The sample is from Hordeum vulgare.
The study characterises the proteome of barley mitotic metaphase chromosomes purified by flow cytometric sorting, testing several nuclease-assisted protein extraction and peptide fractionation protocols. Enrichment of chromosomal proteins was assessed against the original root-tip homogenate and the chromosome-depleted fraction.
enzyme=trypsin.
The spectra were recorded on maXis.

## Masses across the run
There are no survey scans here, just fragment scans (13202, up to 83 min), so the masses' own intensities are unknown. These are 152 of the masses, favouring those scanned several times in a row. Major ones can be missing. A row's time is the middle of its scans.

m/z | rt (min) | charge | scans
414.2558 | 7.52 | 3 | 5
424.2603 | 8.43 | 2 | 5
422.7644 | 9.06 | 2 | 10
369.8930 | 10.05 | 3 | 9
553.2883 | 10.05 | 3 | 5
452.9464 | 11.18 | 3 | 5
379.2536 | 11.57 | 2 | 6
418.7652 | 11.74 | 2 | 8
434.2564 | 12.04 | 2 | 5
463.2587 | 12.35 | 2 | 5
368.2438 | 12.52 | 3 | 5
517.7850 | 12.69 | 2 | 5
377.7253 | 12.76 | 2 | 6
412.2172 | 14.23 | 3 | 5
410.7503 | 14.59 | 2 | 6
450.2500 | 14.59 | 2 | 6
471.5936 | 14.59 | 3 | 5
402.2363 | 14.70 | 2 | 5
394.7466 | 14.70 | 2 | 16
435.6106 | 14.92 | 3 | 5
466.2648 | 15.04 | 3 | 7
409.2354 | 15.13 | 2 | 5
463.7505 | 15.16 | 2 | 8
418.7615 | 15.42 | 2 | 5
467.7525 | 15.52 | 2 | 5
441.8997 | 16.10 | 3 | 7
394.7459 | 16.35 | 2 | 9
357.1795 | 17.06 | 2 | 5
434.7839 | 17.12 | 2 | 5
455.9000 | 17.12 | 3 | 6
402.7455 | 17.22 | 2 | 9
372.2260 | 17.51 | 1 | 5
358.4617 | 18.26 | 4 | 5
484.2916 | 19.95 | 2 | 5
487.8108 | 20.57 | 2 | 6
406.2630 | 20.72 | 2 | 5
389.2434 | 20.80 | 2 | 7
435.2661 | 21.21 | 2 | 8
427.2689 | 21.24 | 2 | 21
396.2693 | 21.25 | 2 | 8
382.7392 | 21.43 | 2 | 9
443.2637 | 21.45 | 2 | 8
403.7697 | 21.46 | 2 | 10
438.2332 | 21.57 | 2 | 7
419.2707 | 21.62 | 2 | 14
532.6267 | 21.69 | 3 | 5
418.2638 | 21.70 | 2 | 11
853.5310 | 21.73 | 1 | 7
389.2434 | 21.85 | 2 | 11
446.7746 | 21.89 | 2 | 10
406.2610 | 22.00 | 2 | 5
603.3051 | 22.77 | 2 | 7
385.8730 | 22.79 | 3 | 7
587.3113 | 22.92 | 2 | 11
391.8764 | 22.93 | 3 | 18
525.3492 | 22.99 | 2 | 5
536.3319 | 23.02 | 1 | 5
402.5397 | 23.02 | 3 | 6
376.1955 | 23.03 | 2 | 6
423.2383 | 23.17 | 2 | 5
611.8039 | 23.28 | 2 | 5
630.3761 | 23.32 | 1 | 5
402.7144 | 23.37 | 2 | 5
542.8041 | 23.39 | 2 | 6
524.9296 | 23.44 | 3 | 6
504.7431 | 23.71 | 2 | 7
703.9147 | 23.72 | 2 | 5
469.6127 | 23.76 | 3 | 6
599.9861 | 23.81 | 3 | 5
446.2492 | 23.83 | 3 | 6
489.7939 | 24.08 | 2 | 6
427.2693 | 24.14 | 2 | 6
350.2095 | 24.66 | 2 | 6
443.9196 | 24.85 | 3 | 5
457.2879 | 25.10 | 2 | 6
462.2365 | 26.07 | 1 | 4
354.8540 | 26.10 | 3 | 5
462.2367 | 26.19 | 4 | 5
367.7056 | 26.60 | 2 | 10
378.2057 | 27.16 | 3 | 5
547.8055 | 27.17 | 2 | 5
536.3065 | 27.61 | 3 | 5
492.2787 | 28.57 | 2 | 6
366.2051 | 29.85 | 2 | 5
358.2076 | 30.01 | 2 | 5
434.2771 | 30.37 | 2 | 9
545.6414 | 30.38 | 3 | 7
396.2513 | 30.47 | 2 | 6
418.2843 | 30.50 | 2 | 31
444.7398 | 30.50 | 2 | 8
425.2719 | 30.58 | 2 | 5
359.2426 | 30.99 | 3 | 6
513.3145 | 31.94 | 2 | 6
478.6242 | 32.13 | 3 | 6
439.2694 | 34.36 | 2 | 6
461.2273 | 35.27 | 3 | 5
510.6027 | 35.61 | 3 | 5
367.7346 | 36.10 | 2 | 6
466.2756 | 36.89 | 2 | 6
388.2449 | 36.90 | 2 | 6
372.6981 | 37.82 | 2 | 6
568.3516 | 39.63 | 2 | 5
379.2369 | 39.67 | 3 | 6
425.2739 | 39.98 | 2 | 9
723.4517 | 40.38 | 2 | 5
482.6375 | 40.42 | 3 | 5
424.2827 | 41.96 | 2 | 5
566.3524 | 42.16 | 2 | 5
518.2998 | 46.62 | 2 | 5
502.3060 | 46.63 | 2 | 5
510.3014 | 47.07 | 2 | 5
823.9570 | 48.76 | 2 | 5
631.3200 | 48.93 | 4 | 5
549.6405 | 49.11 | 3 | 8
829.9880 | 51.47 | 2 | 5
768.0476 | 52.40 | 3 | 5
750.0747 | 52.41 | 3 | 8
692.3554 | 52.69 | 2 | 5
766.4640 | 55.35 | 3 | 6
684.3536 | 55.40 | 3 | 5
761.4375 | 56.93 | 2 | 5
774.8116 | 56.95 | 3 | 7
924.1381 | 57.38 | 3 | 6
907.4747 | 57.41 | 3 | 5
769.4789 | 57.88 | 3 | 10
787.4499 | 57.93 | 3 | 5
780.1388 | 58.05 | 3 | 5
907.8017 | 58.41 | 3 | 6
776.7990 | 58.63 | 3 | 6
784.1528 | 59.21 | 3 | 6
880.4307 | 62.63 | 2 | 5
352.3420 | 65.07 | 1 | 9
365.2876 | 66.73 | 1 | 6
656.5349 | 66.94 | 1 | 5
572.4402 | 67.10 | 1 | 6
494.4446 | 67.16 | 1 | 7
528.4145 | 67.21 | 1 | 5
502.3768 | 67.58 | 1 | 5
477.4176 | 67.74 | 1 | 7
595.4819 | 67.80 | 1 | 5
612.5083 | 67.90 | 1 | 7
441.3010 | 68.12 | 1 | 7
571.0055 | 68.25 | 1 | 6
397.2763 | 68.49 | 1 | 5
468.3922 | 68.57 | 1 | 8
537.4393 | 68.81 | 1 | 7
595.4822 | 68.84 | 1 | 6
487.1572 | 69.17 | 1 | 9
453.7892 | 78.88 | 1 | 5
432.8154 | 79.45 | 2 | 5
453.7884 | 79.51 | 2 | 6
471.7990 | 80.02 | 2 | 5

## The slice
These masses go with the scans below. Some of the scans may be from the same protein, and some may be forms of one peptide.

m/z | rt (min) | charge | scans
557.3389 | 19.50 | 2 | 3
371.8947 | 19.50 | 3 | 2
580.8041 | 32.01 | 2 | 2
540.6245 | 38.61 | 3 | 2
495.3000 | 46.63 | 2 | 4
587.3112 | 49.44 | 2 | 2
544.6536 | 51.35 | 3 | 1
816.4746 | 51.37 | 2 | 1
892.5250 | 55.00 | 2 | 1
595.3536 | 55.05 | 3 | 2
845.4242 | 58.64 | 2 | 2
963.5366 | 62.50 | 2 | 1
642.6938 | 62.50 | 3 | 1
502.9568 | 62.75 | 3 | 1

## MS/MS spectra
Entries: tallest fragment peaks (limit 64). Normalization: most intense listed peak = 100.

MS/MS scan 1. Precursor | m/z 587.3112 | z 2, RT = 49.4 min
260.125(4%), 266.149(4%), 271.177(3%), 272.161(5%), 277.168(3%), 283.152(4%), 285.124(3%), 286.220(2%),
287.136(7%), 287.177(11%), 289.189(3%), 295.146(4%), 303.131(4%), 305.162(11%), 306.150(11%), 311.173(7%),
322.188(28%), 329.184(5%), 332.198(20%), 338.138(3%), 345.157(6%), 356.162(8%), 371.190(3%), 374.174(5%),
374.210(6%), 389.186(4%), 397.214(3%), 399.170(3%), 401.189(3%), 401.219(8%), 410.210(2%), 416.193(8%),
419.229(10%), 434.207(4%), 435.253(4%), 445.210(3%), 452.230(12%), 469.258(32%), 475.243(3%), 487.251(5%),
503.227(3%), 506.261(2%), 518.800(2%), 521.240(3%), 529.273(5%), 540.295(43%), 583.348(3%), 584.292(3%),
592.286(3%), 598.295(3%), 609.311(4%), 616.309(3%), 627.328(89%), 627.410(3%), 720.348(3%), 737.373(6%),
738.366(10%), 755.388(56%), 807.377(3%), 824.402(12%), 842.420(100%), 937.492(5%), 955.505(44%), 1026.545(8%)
Call: FALSQSAFFR [99%]
From: Peroxidase (F2CTL9)
Peak assignments: y2 +FR (322.188) | y3 +F (469.258) | y4 +A (540.295) | y5 +S (627.328) | y6 +Q (755.388) | y7 +S (842.420) | y8 +L (955.505) | y9 +A (1026.545) | b3 +FAL (332.198) | b4 +S (419.229) | y2-NH3 (305.162) | y3-NH3 (452.230) | y5-H2O (609.311) | y6-H2O (737.373) | y6-NH3 (738.366) | y7-H2O (824.402) | y8-H2O (937.492) | b4-H2O (401.219) | b6-H2O (616.309) | internal-ALS (272.161) | internal-QSA (287.136) | internal-FF (295.146) | internal-SQS (303.131) | internal-LSQ-H2O (311.173) | internal-LSQ (329.184) | internal-QSAF (434.207)

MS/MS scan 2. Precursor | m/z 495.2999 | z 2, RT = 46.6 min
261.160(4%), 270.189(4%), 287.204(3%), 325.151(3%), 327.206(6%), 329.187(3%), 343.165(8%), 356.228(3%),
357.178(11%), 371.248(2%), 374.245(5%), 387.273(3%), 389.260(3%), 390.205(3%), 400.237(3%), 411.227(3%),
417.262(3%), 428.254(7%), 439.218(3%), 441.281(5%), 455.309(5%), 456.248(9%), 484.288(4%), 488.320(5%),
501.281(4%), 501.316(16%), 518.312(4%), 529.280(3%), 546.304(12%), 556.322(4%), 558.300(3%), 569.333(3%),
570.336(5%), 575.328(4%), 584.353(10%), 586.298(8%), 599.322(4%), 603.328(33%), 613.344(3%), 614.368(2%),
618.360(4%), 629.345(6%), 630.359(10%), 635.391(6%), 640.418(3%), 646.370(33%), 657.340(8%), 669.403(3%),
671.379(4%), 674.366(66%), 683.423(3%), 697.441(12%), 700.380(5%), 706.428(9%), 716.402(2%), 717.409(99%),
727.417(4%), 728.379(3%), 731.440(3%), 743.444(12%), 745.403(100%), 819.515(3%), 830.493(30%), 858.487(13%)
Call: none found

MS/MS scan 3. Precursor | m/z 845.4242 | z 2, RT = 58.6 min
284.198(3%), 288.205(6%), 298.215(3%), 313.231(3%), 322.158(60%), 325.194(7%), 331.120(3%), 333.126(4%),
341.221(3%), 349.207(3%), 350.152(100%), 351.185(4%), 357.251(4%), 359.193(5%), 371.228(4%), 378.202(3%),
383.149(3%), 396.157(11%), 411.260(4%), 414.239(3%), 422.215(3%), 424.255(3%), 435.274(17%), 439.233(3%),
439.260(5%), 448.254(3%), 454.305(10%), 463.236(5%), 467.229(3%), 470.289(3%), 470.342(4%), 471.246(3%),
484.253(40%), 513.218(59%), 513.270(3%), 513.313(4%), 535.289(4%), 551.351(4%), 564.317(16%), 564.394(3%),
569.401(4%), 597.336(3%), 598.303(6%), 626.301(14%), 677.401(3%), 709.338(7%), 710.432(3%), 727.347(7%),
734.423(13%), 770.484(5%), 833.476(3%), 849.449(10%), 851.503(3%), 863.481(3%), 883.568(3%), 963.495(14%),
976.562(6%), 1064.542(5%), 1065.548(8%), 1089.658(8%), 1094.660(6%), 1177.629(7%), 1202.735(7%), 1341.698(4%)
Call: YWYLTNDGIEFLR [99%]
From: Predicted protein (F2CQ57)
Peak assignments: y2 +LR (288.205) | y3 +F (435.274) | y4 +E (564.317) | y5 +I (677.401) | y6 +G (734.423) | y7 +D (849.449) | y8 +N (963.495) | y9 +T (1064.542) | y10 +L (1177.629) | b2 +YW (350.152) | b3 +Y (513.218) | b4 +L (626.301) | b5 +T (727.347) | b5-H2O (709.338) | a2 (322.158) | a4 (598.303) | internal-YLT (378.202) | internal-WYL (463.236)

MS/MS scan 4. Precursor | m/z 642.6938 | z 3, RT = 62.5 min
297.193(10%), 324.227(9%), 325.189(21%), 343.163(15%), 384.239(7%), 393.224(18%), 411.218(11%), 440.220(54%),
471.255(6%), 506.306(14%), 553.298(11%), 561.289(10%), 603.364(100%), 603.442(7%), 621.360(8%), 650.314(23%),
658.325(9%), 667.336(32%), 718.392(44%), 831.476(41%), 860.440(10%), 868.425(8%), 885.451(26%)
Call: FAPNIDLNPLIDPLFAR [90%]
From: Peroxidase (F2CTL9)
Peak assignments: y3 +FAR (393.224) | y4 +L (506.306) | y5 +P (603.364) | y6 +D (718.392) | y7 +I (831.476) | b6 (658.325) | b8 +LN (885.451) | b8-NH3 (868.425) | internal-PLI (324.227) | internal-PNI (325.189) | internal-NID (343.163) | internal-PNID (440.220) | internal-PNIDL (553.298)

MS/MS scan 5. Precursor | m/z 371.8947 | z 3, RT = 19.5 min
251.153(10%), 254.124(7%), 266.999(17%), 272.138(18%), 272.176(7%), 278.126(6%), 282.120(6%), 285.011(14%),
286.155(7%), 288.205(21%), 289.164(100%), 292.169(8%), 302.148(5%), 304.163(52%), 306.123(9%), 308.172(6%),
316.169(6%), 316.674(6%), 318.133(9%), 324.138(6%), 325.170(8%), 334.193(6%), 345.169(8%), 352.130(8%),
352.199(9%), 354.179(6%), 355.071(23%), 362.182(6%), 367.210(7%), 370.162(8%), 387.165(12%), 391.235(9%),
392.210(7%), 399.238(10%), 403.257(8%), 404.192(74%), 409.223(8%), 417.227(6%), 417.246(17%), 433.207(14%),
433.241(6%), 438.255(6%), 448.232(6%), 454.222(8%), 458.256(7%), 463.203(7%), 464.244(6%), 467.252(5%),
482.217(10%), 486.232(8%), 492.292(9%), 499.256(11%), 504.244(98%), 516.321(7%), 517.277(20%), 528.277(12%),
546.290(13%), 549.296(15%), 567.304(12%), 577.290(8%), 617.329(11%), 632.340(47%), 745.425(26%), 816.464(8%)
Call: AILALKAEER [99%]
From: Predicted protein (LOC123452521, F2DNM8)
Peak assignments: y2 +ER (304.163) | y3 +E (433.207) | y4 +A (504.244) | y5 +K (632.340) | y5(2+) (316.674) | y6 +L (745.425) | y7 +A (816.464) | y2-H2O (286.155) | y4-H2O (486.232)
Another precursor seems to contribute: IHTGWLDNR/3 at m/z 371.20, with b2 (251.153) | y2 (289.164) | b3 (352.199) | y3 (404.192) | b4 (409.223) | y4 (517.277)

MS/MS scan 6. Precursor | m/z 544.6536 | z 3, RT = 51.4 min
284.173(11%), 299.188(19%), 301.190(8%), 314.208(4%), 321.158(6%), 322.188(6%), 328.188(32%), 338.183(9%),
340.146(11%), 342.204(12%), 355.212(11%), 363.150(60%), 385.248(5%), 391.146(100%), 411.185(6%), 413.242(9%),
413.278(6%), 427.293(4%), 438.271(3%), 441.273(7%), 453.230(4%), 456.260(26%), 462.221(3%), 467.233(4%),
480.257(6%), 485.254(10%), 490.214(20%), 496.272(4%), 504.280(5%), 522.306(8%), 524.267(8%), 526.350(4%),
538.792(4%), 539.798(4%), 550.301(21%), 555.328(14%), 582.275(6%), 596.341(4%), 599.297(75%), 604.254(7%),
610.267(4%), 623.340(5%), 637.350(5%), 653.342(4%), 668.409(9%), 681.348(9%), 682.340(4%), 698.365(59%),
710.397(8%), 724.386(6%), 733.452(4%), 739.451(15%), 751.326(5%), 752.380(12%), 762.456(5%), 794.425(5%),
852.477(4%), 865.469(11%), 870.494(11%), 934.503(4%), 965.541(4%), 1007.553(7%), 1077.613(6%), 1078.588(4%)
Call: VLDLIAHMALVTAKH [99%]
From: Glyceraldehyde-3-phosphate dehydrogenase (LOC123401526, A0A8I6YIE8)
Peak assignments: y2 +KH (284.173) | y3 +A (355.212) | y4 +T (456.260) | y5 +V (555.328) | y6 +L (668.409) | y7 +A (739.451) | y8 +M (870.494) | y9 +H (1007.553) | y9(2+) (504.280) | y10 +A (1078.588) | y10(2+) (539.798) | y11(2+) +I (596.341) | y13(2+) +DL (710.397) | b3 +VLD (328.188) | b4 +L (441.273) | b7 +IAH (762.456) | b10 +MAL (1077.613) | y3-NH3 (338.183) | y8-H2O (852.477) | a4 (413.278) | internal-TAK (301.190) | internal-LVT (314.208) | internal-IAH (322.188) | internal-AHM (340.146) | internal-LDL (342.204) | internal-ALVT (385.248) | internal-AHMA (411.185) | internal-DLIA (413.242) | internal-IAHM (453.230)

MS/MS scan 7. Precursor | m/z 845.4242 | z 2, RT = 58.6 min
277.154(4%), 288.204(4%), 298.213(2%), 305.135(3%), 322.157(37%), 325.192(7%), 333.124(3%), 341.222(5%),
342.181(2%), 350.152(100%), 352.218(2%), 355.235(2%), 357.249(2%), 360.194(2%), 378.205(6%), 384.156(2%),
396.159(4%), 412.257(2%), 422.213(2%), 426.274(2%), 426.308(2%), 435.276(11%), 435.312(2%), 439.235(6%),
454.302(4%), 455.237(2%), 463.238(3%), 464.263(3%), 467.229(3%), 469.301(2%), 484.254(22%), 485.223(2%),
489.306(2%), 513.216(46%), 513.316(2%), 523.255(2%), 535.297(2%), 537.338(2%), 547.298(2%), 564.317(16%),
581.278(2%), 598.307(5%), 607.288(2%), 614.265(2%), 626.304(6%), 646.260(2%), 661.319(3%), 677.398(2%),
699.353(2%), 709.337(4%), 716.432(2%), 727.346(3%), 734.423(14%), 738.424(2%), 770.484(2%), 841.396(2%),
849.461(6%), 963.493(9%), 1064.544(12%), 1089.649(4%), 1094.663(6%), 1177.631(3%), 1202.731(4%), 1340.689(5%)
Same precursor as scan 3 and at about the same time. Recurring here: that scan's y3, y4, y5, y6, y7, y8, y9 and y10.
Call: YWYLTNDGIEFLR [99%]
From: Predicted protein (F2CQ57)
Peak assignments: y2 +LR (288.204) | y3 +F (435.276) | y4 +E (564.317) | y5 +I (677.398) | y6 +G (734.423) | y7 +D (849.461) | y8 +N (963.493) | y9 +T (1064.544) | y10 +L (1177.631) | y11 +Y (1340.689) | b2 +YW (350.152) | b3 +Y (513.216) | b4 +L (626.304) | b5 +T (727.346) | b6 +N (841.396) | y4-NH3 (547.298) | b5-H2O (709.337) | a2 (322.157) | a3 (485.223) | a4 (598.307) | a5 (699.353) | internal-YLT-H2O (360.194) | internal-YLT (378.205) | internal-WYL (463.238)

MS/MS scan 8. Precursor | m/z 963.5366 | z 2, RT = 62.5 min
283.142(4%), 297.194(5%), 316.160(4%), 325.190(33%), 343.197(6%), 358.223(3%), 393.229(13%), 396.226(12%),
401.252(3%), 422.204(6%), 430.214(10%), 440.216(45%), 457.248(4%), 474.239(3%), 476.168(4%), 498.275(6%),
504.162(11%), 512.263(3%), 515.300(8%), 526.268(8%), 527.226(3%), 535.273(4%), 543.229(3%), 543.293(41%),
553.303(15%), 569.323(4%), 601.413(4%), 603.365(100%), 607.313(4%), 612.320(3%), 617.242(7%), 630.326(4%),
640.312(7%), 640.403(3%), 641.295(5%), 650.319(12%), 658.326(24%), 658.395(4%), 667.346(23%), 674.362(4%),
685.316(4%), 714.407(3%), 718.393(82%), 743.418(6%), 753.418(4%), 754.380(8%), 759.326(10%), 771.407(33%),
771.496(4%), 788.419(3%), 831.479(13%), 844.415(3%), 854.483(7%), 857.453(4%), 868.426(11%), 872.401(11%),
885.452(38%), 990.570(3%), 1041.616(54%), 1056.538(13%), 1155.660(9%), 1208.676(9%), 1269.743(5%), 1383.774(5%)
The same neutral mass as scan 4, at another charge and at about the same time. Shared peaks include scan 4's b6, b8, y3, y5, y6 and y7.
Call: FAPNIDLNPLIDPLFAR [99%]
From: Peroxidase (F2CTL9)
Peak assignments: y3 +FAR (393.229) | y5 +PL (603.365) | y6 +D (718.393) | y7 +I (831.479) | y9 +PL (1041.616) | y10 +N (1155.660) | y12 +DL (1383.774) | y15(2+) +PNI (854.483) | b4 (430.214) | b5 +I (543.293) | b6 +D (658.326) | b7 +L (771.407) | b8 +N (885.452) | b11 +PLI (1208.676) | y10-H2O(2+) (569.323) | b5-NH3 (526.268) | b6-H2O (640.312) | b6-NH3 (641.295) | b7-NH3 (754.380) | b8-NH3 (868.426) | a5 (515.300) | a6 (630.326) | a7 (743.418) | a8 (857.453) | internal-APN (283.142) | internal-PNI (325.190) | internal-APNI (396.226) | internal-PNID (440.216) | internal-PNIDL (553.303) | internal-PNIDLN (667.346)

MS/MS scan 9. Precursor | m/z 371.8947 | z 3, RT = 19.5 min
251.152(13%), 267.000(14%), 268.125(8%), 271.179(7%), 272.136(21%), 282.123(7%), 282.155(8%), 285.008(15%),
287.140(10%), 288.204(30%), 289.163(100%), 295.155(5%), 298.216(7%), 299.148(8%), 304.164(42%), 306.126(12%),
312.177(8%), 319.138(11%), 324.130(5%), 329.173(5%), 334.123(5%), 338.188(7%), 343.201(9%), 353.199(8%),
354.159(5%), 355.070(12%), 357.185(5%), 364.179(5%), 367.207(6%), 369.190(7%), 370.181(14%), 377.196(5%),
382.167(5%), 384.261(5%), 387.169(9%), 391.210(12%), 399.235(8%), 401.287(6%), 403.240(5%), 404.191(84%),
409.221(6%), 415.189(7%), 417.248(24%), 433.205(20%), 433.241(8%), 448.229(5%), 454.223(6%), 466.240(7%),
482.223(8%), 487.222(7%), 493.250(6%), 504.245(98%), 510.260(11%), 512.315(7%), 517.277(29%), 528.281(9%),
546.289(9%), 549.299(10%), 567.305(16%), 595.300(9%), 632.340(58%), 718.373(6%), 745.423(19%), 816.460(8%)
Same precursor as scan 5 and at about the same time. The peaks in common include scan 5's y2, y3, y4, y5, y6 and y7.
Call: AILALKAEER [99%]
From: Predicted protein (LOC123452521, F2DNM8)
Peak assignments: y2 +ER (304.164) | y3 +E (433.205) | y4 +A (504.245) | y5 +K (632.340) | y6 +L (745.423) | y7 +A (816.460) | b3 +AIL (298.216) | y2-NH3 (287.140) | y4-NH3 (487.222) | internal-ALKA (384.261)
Another precursor seems to contribute: IHTGWLDNR/3 at m/z 371.20, with b2 (251.152) | y2 (289.163) | y3 (404.191) | b4 (409.221) | y4 (517.277) | b5 (595.300)

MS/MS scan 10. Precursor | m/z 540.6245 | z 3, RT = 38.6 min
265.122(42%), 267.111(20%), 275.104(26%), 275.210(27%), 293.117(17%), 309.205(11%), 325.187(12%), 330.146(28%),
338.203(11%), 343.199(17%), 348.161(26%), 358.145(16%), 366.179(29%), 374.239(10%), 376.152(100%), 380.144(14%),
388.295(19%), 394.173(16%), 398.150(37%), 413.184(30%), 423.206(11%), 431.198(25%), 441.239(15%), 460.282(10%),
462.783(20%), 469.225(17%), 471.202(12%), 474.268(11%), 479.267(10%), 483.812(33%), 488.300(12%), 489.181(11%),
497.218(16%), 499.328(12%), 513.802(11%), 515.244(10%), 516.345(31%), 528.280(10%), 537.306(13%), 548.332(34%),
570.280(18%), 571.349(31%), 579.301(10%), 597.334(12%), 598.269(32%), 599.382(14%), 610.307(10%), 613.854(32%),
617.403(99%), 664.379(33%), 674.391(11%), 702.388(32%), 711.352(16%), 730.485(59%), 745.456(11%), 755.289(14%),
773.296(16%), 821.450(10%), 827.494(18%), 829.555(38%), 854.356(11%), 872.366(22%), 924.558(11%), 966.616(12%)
Call: EYTMEHVLTQLKK [99%]
From: UBC core domain-containing protein (LOC123395492, A0A8I6XRH2)
Peak assignments: y2 +KK (275.210) | y3 +L (388.295) | y5 +TQ (617.403) | y5(2+) (309.205) | y6 +L (730.485) | y7 +V (829.555) | y8 +H (966.616) | y8(2+) (483.812) | y9(2+) +E (548.332) | y10(2+) +M (613.854) | y11(2+) +T (664.379) | b2 +EY (293.117) | y4-NH3 (499.328) | b2-H2O (275.104) | b3-H2O (376.152) | b6-H2O (773.296) | b7-H2O (872.366) | a2 (265.122) | internal-EH (267.111) | internal-LTQ-H2O (325.187) | internal-LTQ (343.199) | internal-EHV (366.179) | internal-MEH-H2O (380.144) | internal-MEH (398.150) | internal-EHVL (479.267) | internal-MEHV (497.218)

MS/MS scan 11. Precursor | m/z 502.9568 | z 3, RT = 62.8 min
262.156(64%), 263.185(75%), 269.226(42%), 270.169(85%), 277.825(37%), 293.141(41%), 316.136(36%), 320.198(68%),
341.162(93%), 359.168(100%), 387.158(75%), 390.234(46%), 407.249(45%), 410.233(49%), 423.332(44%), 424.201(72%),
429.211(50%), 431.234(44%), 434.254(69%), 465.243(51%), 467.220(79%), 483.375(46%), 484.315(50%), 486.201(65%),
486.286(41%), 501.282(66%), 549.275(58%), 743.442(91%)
Call: no reliable match

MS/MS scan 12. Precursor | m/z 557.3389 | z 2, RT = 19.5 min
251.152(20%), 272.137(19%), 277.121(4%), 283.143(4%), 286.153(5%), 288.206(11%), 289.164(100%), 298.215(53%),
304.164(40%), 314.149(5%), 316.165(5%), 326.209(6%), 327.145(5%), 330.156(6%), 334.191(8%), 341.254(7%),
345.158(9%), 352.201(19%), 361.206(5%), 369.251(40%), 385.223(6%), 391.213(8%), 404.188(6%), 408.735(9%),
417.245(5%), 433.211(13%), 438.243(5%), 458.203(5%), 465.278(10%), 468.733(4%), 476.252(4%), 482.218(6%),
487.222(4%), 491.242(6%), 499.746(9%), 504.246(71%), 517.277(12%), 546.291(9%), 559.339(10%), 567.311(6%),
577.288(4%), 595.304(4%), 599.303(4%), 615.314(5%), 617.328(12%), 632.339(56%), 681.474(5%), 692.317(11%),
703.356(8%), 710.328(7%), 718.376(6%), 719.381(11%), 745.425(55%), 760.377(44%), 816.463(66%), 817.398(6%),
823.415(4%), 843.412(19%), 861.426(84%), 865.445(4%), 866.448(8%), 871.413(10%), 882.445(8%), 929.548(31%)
The same neutral mass as scan 5, at another charge and at about the same time. Recurring here: that scan's y2, y3, y4, y5, y6 and y7.
Call: AILALKAEER [99%]
From: Predicted protein (LOC123452521, F2DNM8)
Peak assignments: y2 +ER (304.164) | y3 +E (433.211) | y4 +A (504.246) | y5 +K (632.339) | y6 +L (745.425) | y7 +A (816.463) | y7(2+) (408.735) | y8 +L (929.548) | y8(2+) (465.278) | b3 +AIL (298.215) | b4 +A (369.251) | b7 +LKA (681.474) | y2-H2O (286.153) | y4-NH3 (487.222) | y5-NH3 (615.314)

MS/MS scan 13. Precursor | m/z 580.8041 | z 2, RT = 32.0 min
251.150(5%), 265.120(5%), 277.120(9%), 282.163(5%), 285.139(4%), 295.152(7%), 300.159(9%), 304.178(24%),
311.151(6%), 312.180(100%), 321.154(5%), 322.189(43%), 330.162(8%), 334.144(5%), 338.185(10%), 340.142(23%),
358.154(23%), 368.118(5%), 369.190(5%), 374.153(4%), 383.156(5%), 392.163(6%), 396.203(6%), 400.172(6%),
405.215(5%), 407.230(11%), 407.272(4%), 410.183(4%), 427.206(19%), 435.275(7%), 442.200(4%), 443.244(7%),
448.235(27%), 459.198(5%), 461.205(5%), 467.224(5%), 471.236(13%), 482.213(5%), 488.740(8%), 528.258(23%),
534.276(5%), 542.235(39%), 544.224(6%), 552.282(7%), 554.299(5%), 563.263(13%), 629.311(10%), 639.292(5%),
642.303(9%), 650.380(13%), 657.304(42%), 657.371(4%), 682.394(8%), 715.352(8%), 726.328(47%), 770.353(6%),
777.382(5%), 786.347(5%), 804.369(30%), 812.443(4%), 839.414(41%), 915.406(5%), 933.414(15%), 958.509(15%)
Call: ALHLYDC(cam)LR [99%]
From: Asparagine synthetase [glutamine-hydrolyzing] (F2CQ60)
Peak assignments: y3 +C(cam)LR (448.235) | y4 +D (563.263) | y5 +Y (726.328) | y6 +L (839.414) | y7(2+) +H (488.740) | b3 +ALH (322.189) | b4 +L (435.275) | b3-H2O (304.178)

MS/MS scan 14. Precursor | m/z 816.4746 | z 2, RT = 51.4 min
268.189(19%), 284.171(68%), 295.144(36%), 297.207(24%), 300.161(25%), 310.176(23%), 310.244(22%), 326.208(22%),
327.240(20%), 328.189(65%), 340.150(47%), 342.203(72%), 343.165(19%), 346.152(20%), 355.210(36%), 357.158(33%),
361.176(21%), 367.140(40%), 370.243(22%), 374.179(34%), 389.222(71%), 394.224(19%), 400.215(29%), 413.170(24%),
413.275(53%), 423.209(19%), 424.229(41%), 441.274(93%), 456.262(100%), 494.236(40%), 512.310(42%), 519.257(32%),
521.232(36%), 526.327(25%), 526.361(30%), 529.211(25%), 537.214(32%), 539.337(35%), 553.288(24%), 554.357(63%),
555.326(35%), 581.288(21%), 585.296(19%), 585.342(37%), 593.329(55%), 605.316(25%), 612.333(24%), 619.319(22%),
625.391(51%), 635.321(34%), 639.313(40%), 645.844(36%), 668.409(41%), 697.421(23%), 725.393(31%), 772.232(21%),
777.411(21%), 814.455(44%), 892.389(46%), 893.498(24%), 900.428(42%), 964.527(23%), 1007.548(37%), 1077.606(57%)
The same neutral mass as scan 6, at another charge and at about the same time. Recurring here: scan 6's b4, b10, y2, y3, y4, y5, y6 and y9.
Call: VLDLIAHMALVTAKH [99%]
From: Glyceraldehyde-3-phosphate dehydrogenase (LOC123401526, A0A8I6YIE8)
Peak assignments: y2 +KH (284.171) | y3 +A (355.210) | y4 +T (456.262) | y5 +V (555.326) | y6 +L (668.409) | y9 +HMA (1007.548) | b3 +VLD (328.189) | b4 +L (441.274) | b5 +I (554.357) | b6 +A (625.391) | b8 +HM (893.498) | b9 +A (964.527) | b10 +L (1077.606) | b3-H2O (310.176) | a4 (413.275) | a5 (526.361) | internal-LDL (342.203)

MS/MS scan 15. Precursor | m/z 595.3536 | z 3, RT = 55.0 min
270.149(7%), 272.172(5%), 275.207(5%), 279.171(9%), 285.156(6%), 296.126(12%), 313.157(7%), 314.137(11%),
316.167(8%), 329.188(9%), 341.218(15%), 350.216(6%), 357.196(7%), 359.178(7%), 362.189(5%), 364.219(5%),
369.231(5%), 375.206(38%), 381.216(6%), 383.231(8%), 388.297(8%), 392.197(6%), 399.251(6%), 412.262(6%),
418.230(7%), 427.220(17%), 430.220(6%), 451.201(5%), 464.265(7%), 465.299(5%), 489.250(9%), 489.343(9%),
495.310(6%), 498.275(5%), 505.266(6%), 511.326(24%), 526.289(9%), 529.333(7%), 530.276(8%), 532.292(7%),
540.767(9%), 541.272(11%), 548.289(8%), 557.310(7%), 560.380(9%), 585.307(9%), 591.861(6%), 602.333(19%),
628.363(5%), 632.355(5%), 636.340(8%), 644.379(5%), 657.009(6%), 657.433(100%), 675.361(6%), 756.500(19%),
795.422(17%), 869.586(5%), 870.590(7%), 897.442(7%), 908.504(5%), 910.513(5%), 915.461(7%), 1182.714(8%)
Call: NFLNLPSEIVPATLKK [99%]
From: Predicted protein (F2CQ57)
Peak assignments: y2 +KK (275.207) | y3 +L (388.297) | y4 +T (489.343) | y5 +A (560.380) | y6 +P (657.433) | y7 +V (756.500) | y8 +I (869.586) | y11 +PSE (1182.714) | y11(2+) (591.861) | b3 +NFL (375.206) | b4 +N (489.250) | b5 +L (602.333) | b8 +PSE (915.461) | b3-H2O (357.196) | b5-NH3 (585.307) | internal-PSE-H2O (296.126) | internal-PSE (314.137) | internal-LNL (341.218) | internal-PATL (383.231) | internal-LPSE (427.220) | internal-PATLK (511.326) | internal-PSEIV (526.289)

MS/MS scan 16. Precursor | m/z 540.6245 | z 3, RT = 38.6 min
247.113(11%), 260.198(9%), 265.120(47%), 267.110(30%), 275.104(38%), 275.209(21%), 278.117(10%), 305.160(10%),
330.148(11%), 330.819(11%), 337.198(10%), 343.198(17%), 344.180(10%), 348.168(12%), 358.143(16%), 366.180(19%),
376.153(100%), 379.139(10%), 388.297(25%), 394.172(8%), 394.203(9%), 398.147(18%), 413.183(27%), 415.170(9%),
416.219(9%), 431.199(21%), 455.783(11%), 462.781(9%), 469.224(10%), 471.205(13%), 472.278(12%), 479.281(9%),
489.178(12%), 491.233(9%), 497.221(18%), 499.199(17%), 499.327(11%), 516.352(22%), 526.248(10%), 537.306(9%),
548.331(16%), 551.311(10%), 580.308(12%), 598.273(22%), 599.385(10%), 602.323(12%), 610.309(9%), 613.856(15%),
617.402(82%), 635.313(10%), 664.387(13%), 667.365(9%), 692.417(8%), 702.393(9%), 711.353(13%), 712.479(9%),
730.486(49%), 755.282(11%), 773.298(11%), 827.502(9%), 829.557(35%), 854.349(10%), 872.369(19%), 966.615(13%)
The same precursor as scan 10 and at about the same time. The peaks in common include that scan's y3, y5, y6, y7, y8, y9(2+), y10(2+) and y11(2+).
Call: EYTMEHVLTQLKK [99%]
From: UBC core domain-containing protein (LOC123395492, A0A8I6XRH2)
Peak assignments: y2 +KK (275.209) | y3 +L (388.297) | y4 +Q (516.352) | y5 +T (617.402) | y6 +L (730.486) | y7 +V (829.557) | y8 +H (966.615) | y9(2+) +E (548.331) | y10(2+) +M (613.856) | y11(2+) +T (664.387) | y4-NH3 (499.327) | y5-H2O (599.385) | y6-H2O (712.479) | b2-H2O (275.104) | b3-H2O (376.153) | b6-H2O (773.298) | b7-H2O (872.369) | a2 (265.120) | internal-EH (267.110) | internal-LTQ (343.198) | internal-EHV-H2O (348.168) | internal-EHV (366.180) | internal-MEHV (497.221) | internal-TMEH (499.199)

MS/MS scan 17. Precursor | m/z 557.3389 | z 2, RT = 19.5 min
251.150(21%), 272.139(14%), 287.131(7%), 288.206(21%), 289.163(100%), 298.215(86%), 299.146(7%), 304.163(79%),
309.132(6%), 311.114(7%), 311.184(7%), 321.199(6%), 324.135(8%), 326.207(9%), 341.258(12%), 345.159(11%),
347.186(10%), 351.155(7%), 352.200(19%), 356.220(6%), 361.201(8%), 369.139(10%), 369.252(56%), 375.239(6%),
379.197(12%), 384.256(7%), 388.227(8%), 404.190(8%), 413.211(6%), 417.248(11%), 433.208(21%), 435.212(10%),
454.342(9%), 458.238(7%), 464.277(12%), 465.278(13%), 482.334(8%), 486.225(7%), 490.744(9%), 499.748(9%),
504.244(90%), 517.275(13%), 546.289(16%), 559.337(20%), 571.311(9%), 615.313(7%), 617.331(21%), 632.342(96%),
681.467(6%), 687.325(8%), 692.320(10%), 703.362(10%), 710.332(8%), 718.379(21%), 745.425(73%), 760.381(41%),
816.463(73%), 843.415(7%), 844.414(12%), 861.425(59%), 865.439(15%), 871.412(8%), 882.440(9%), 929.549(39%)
Same precursor as scan 12 and at about the same time. The peaks in common include that scan's y2, y3, y4, y5, y6, y7, y8 and y8(2+).
Call: AILALKAEER [99%]
From: Predicted protein (LOC123452521, F2DNM8)
Peak assignments: y2 +ER (304.163) | y3 +E (433.208) | y4 +A (504.244) | y5 +K (632.342) | y6 +L (745.425) | y7 +A (816.463) | y8 +L (929.549) | y8(2+) (465.278) | b3 +AIL (298.215) | b4 +A (369.252) | b5 +L (482.334) | b7 +KA (681.467) | y5-NH3 (615.313) | a4 (341.258) | a5 (454.342)

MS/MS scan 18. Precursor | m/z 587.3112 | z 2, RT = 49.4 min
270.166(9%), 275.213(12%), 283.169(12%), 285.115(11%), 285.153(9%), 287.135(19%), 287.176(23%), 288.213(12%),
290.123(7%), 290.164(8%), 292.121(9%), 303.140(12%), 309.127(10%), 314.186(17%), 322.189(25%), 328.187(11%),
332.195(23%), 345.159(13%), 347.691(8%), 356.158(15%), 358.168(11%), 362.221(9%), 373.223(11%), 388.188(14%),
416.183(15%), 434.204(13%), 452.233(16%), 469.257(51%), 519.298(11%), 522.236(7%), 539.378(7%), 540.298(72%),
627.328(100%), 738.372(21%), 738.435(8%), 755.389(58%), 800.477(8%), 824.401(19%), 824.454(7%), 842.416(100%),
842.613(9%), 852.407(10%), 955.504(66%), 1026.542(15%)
Same precursor as scan 1 and at about the same time. Recurring here: scan 1's y2, y3, y4, y5, y6, y7, y8 and y9.
Call: FALSQSAFFR [99%]
From: Peroxidase (F2CTL9)
Peak assignments: y2 +FR (322.189) | y3 +F (469.257) | y4 +A (540.298) | y5 +S (627.328) | y6 +Q (755.389) | y7 +S (842.416) | y8 +L (955.504) | y9 +A (1026.542) | b3 +FAL (332.195) | y3-NH3 (452.233) | y7-H2O (824.401) | b3-H2O (314.186) | internal-QSA (287.135) | internal-QSAF (434.204)

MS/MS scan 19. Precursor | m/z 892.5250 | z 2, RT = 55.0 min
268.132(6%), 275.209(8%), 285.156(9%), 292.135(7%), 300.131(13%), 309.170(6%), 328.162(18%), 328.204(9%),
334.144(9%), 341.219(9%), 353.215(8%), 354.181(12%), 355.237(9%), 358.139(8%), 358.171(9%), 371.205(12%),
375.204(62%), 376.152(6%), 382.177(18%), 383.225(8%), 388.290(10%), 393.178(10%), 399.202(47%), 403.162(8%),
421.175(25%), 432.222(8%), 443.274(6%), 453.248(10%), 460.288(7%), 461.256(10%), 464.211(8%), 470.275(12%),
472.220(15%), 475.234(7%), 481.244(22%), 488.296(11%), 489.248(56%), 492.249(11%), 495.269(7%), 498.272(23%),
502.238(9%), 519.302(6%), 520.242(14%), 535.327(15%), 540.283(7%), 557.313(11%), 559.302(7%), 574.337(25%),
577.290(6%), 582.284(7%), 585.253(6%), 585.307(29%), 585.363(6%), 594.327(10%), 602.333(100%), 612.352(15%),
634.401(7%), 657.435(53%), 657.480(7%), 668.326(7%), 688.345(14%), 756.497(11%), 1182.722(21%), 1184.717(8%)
The same neutral mass as scan 15, in a different charge state and at about the same time. The peaks in common include scan 15's b3, b4, b5, y2, y3, y6, y7 and y11.
Call: NFLNLPSEIVPATLKK [90%]
From: Predicted protein (F2CQ57)
Peak assignments: y2 +KK (275.209) | y3 +L (388.290) | y6 +PAT (657.435) | y7 +V (756.497) | y11 (1182.722) | b3 +NFL (375.204) | b4 +N (489.248) | b5 +L (602.333) | b3-NH3 (358.171) | b4-NH3 (472.220) | b5-NH3 (585.307) | a4 (461.256) | a5 (574.337) | internal-LNL (341.219)

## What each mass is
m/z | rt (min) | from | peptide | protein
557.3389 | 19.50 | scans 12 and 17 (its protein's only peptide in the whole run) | AILALKAEER | Predicted protein (F2DNM8) (rests on one peptide)
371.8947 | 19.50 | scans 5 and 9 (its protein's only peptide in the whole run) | AILALKAEER | Predicted protein (F2DNM8) (rests on one peptide)
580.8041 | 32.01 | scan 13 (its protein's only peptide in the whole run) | ALHLYDC(cam)LR | Asparagine synthetase [glutamine-hydrolyzing] (F2CQ60) (rests on one peptide)
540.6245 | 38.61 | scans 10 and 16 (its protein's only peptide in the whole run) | EYTMEHVLTQLKK | UBC core domain-containing protein (A0A8I6XRH2) (rests on one peptide)
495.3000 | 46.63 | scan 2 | not assigned | -
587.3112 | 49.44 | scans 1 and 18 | FALSQSAFFR | Peroxidase (F2CTL9)
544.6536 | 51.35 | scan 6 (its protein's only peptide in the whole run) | VLDLIAHMALVTAKH | Glyceraldehyde-3-phosphate dehydrogenase (A0A8I6YIE8) (rests on one peptide)
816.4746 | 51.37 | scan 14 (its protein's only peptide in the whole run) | VLDLIAHMALVTAKH | Glyceraldehyde-3-phosphate dehydrogenase (A0A8I6YIE8) (rests on one peptide)
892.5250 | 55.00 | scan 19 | NFLNLPSEIVPATLKK | Predicted protein (F2CQ57)
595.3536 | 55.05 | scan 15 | NFLNLPSEIVPATLKK | Predicted protein (F2CQ57)
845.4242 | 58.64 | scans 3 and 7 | YWYLTNDGIEFLR | Predicted protein (F2CQ57)
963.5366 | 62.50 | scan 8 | FAPNIDLNPLIDPLFAR | Peroxidase (F2CTL9)
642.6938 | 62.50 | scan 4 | FAPNIDLNPLIDPLFAR | Peroxidase (F2CTL9)
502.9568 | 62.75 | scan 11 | not assigned | -

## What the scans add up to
- Scans 1, 4, 8 and 18: 2 peptides of Peroxidase (F2CTL9). These scans cover residues 231-247 and 308-317 of its 365 residues.
- Scans 3, 7, 15 and 19: 2 peptides of Predicted protein (F2CQ57). These scans cover residues 65-93 of its 189 residues.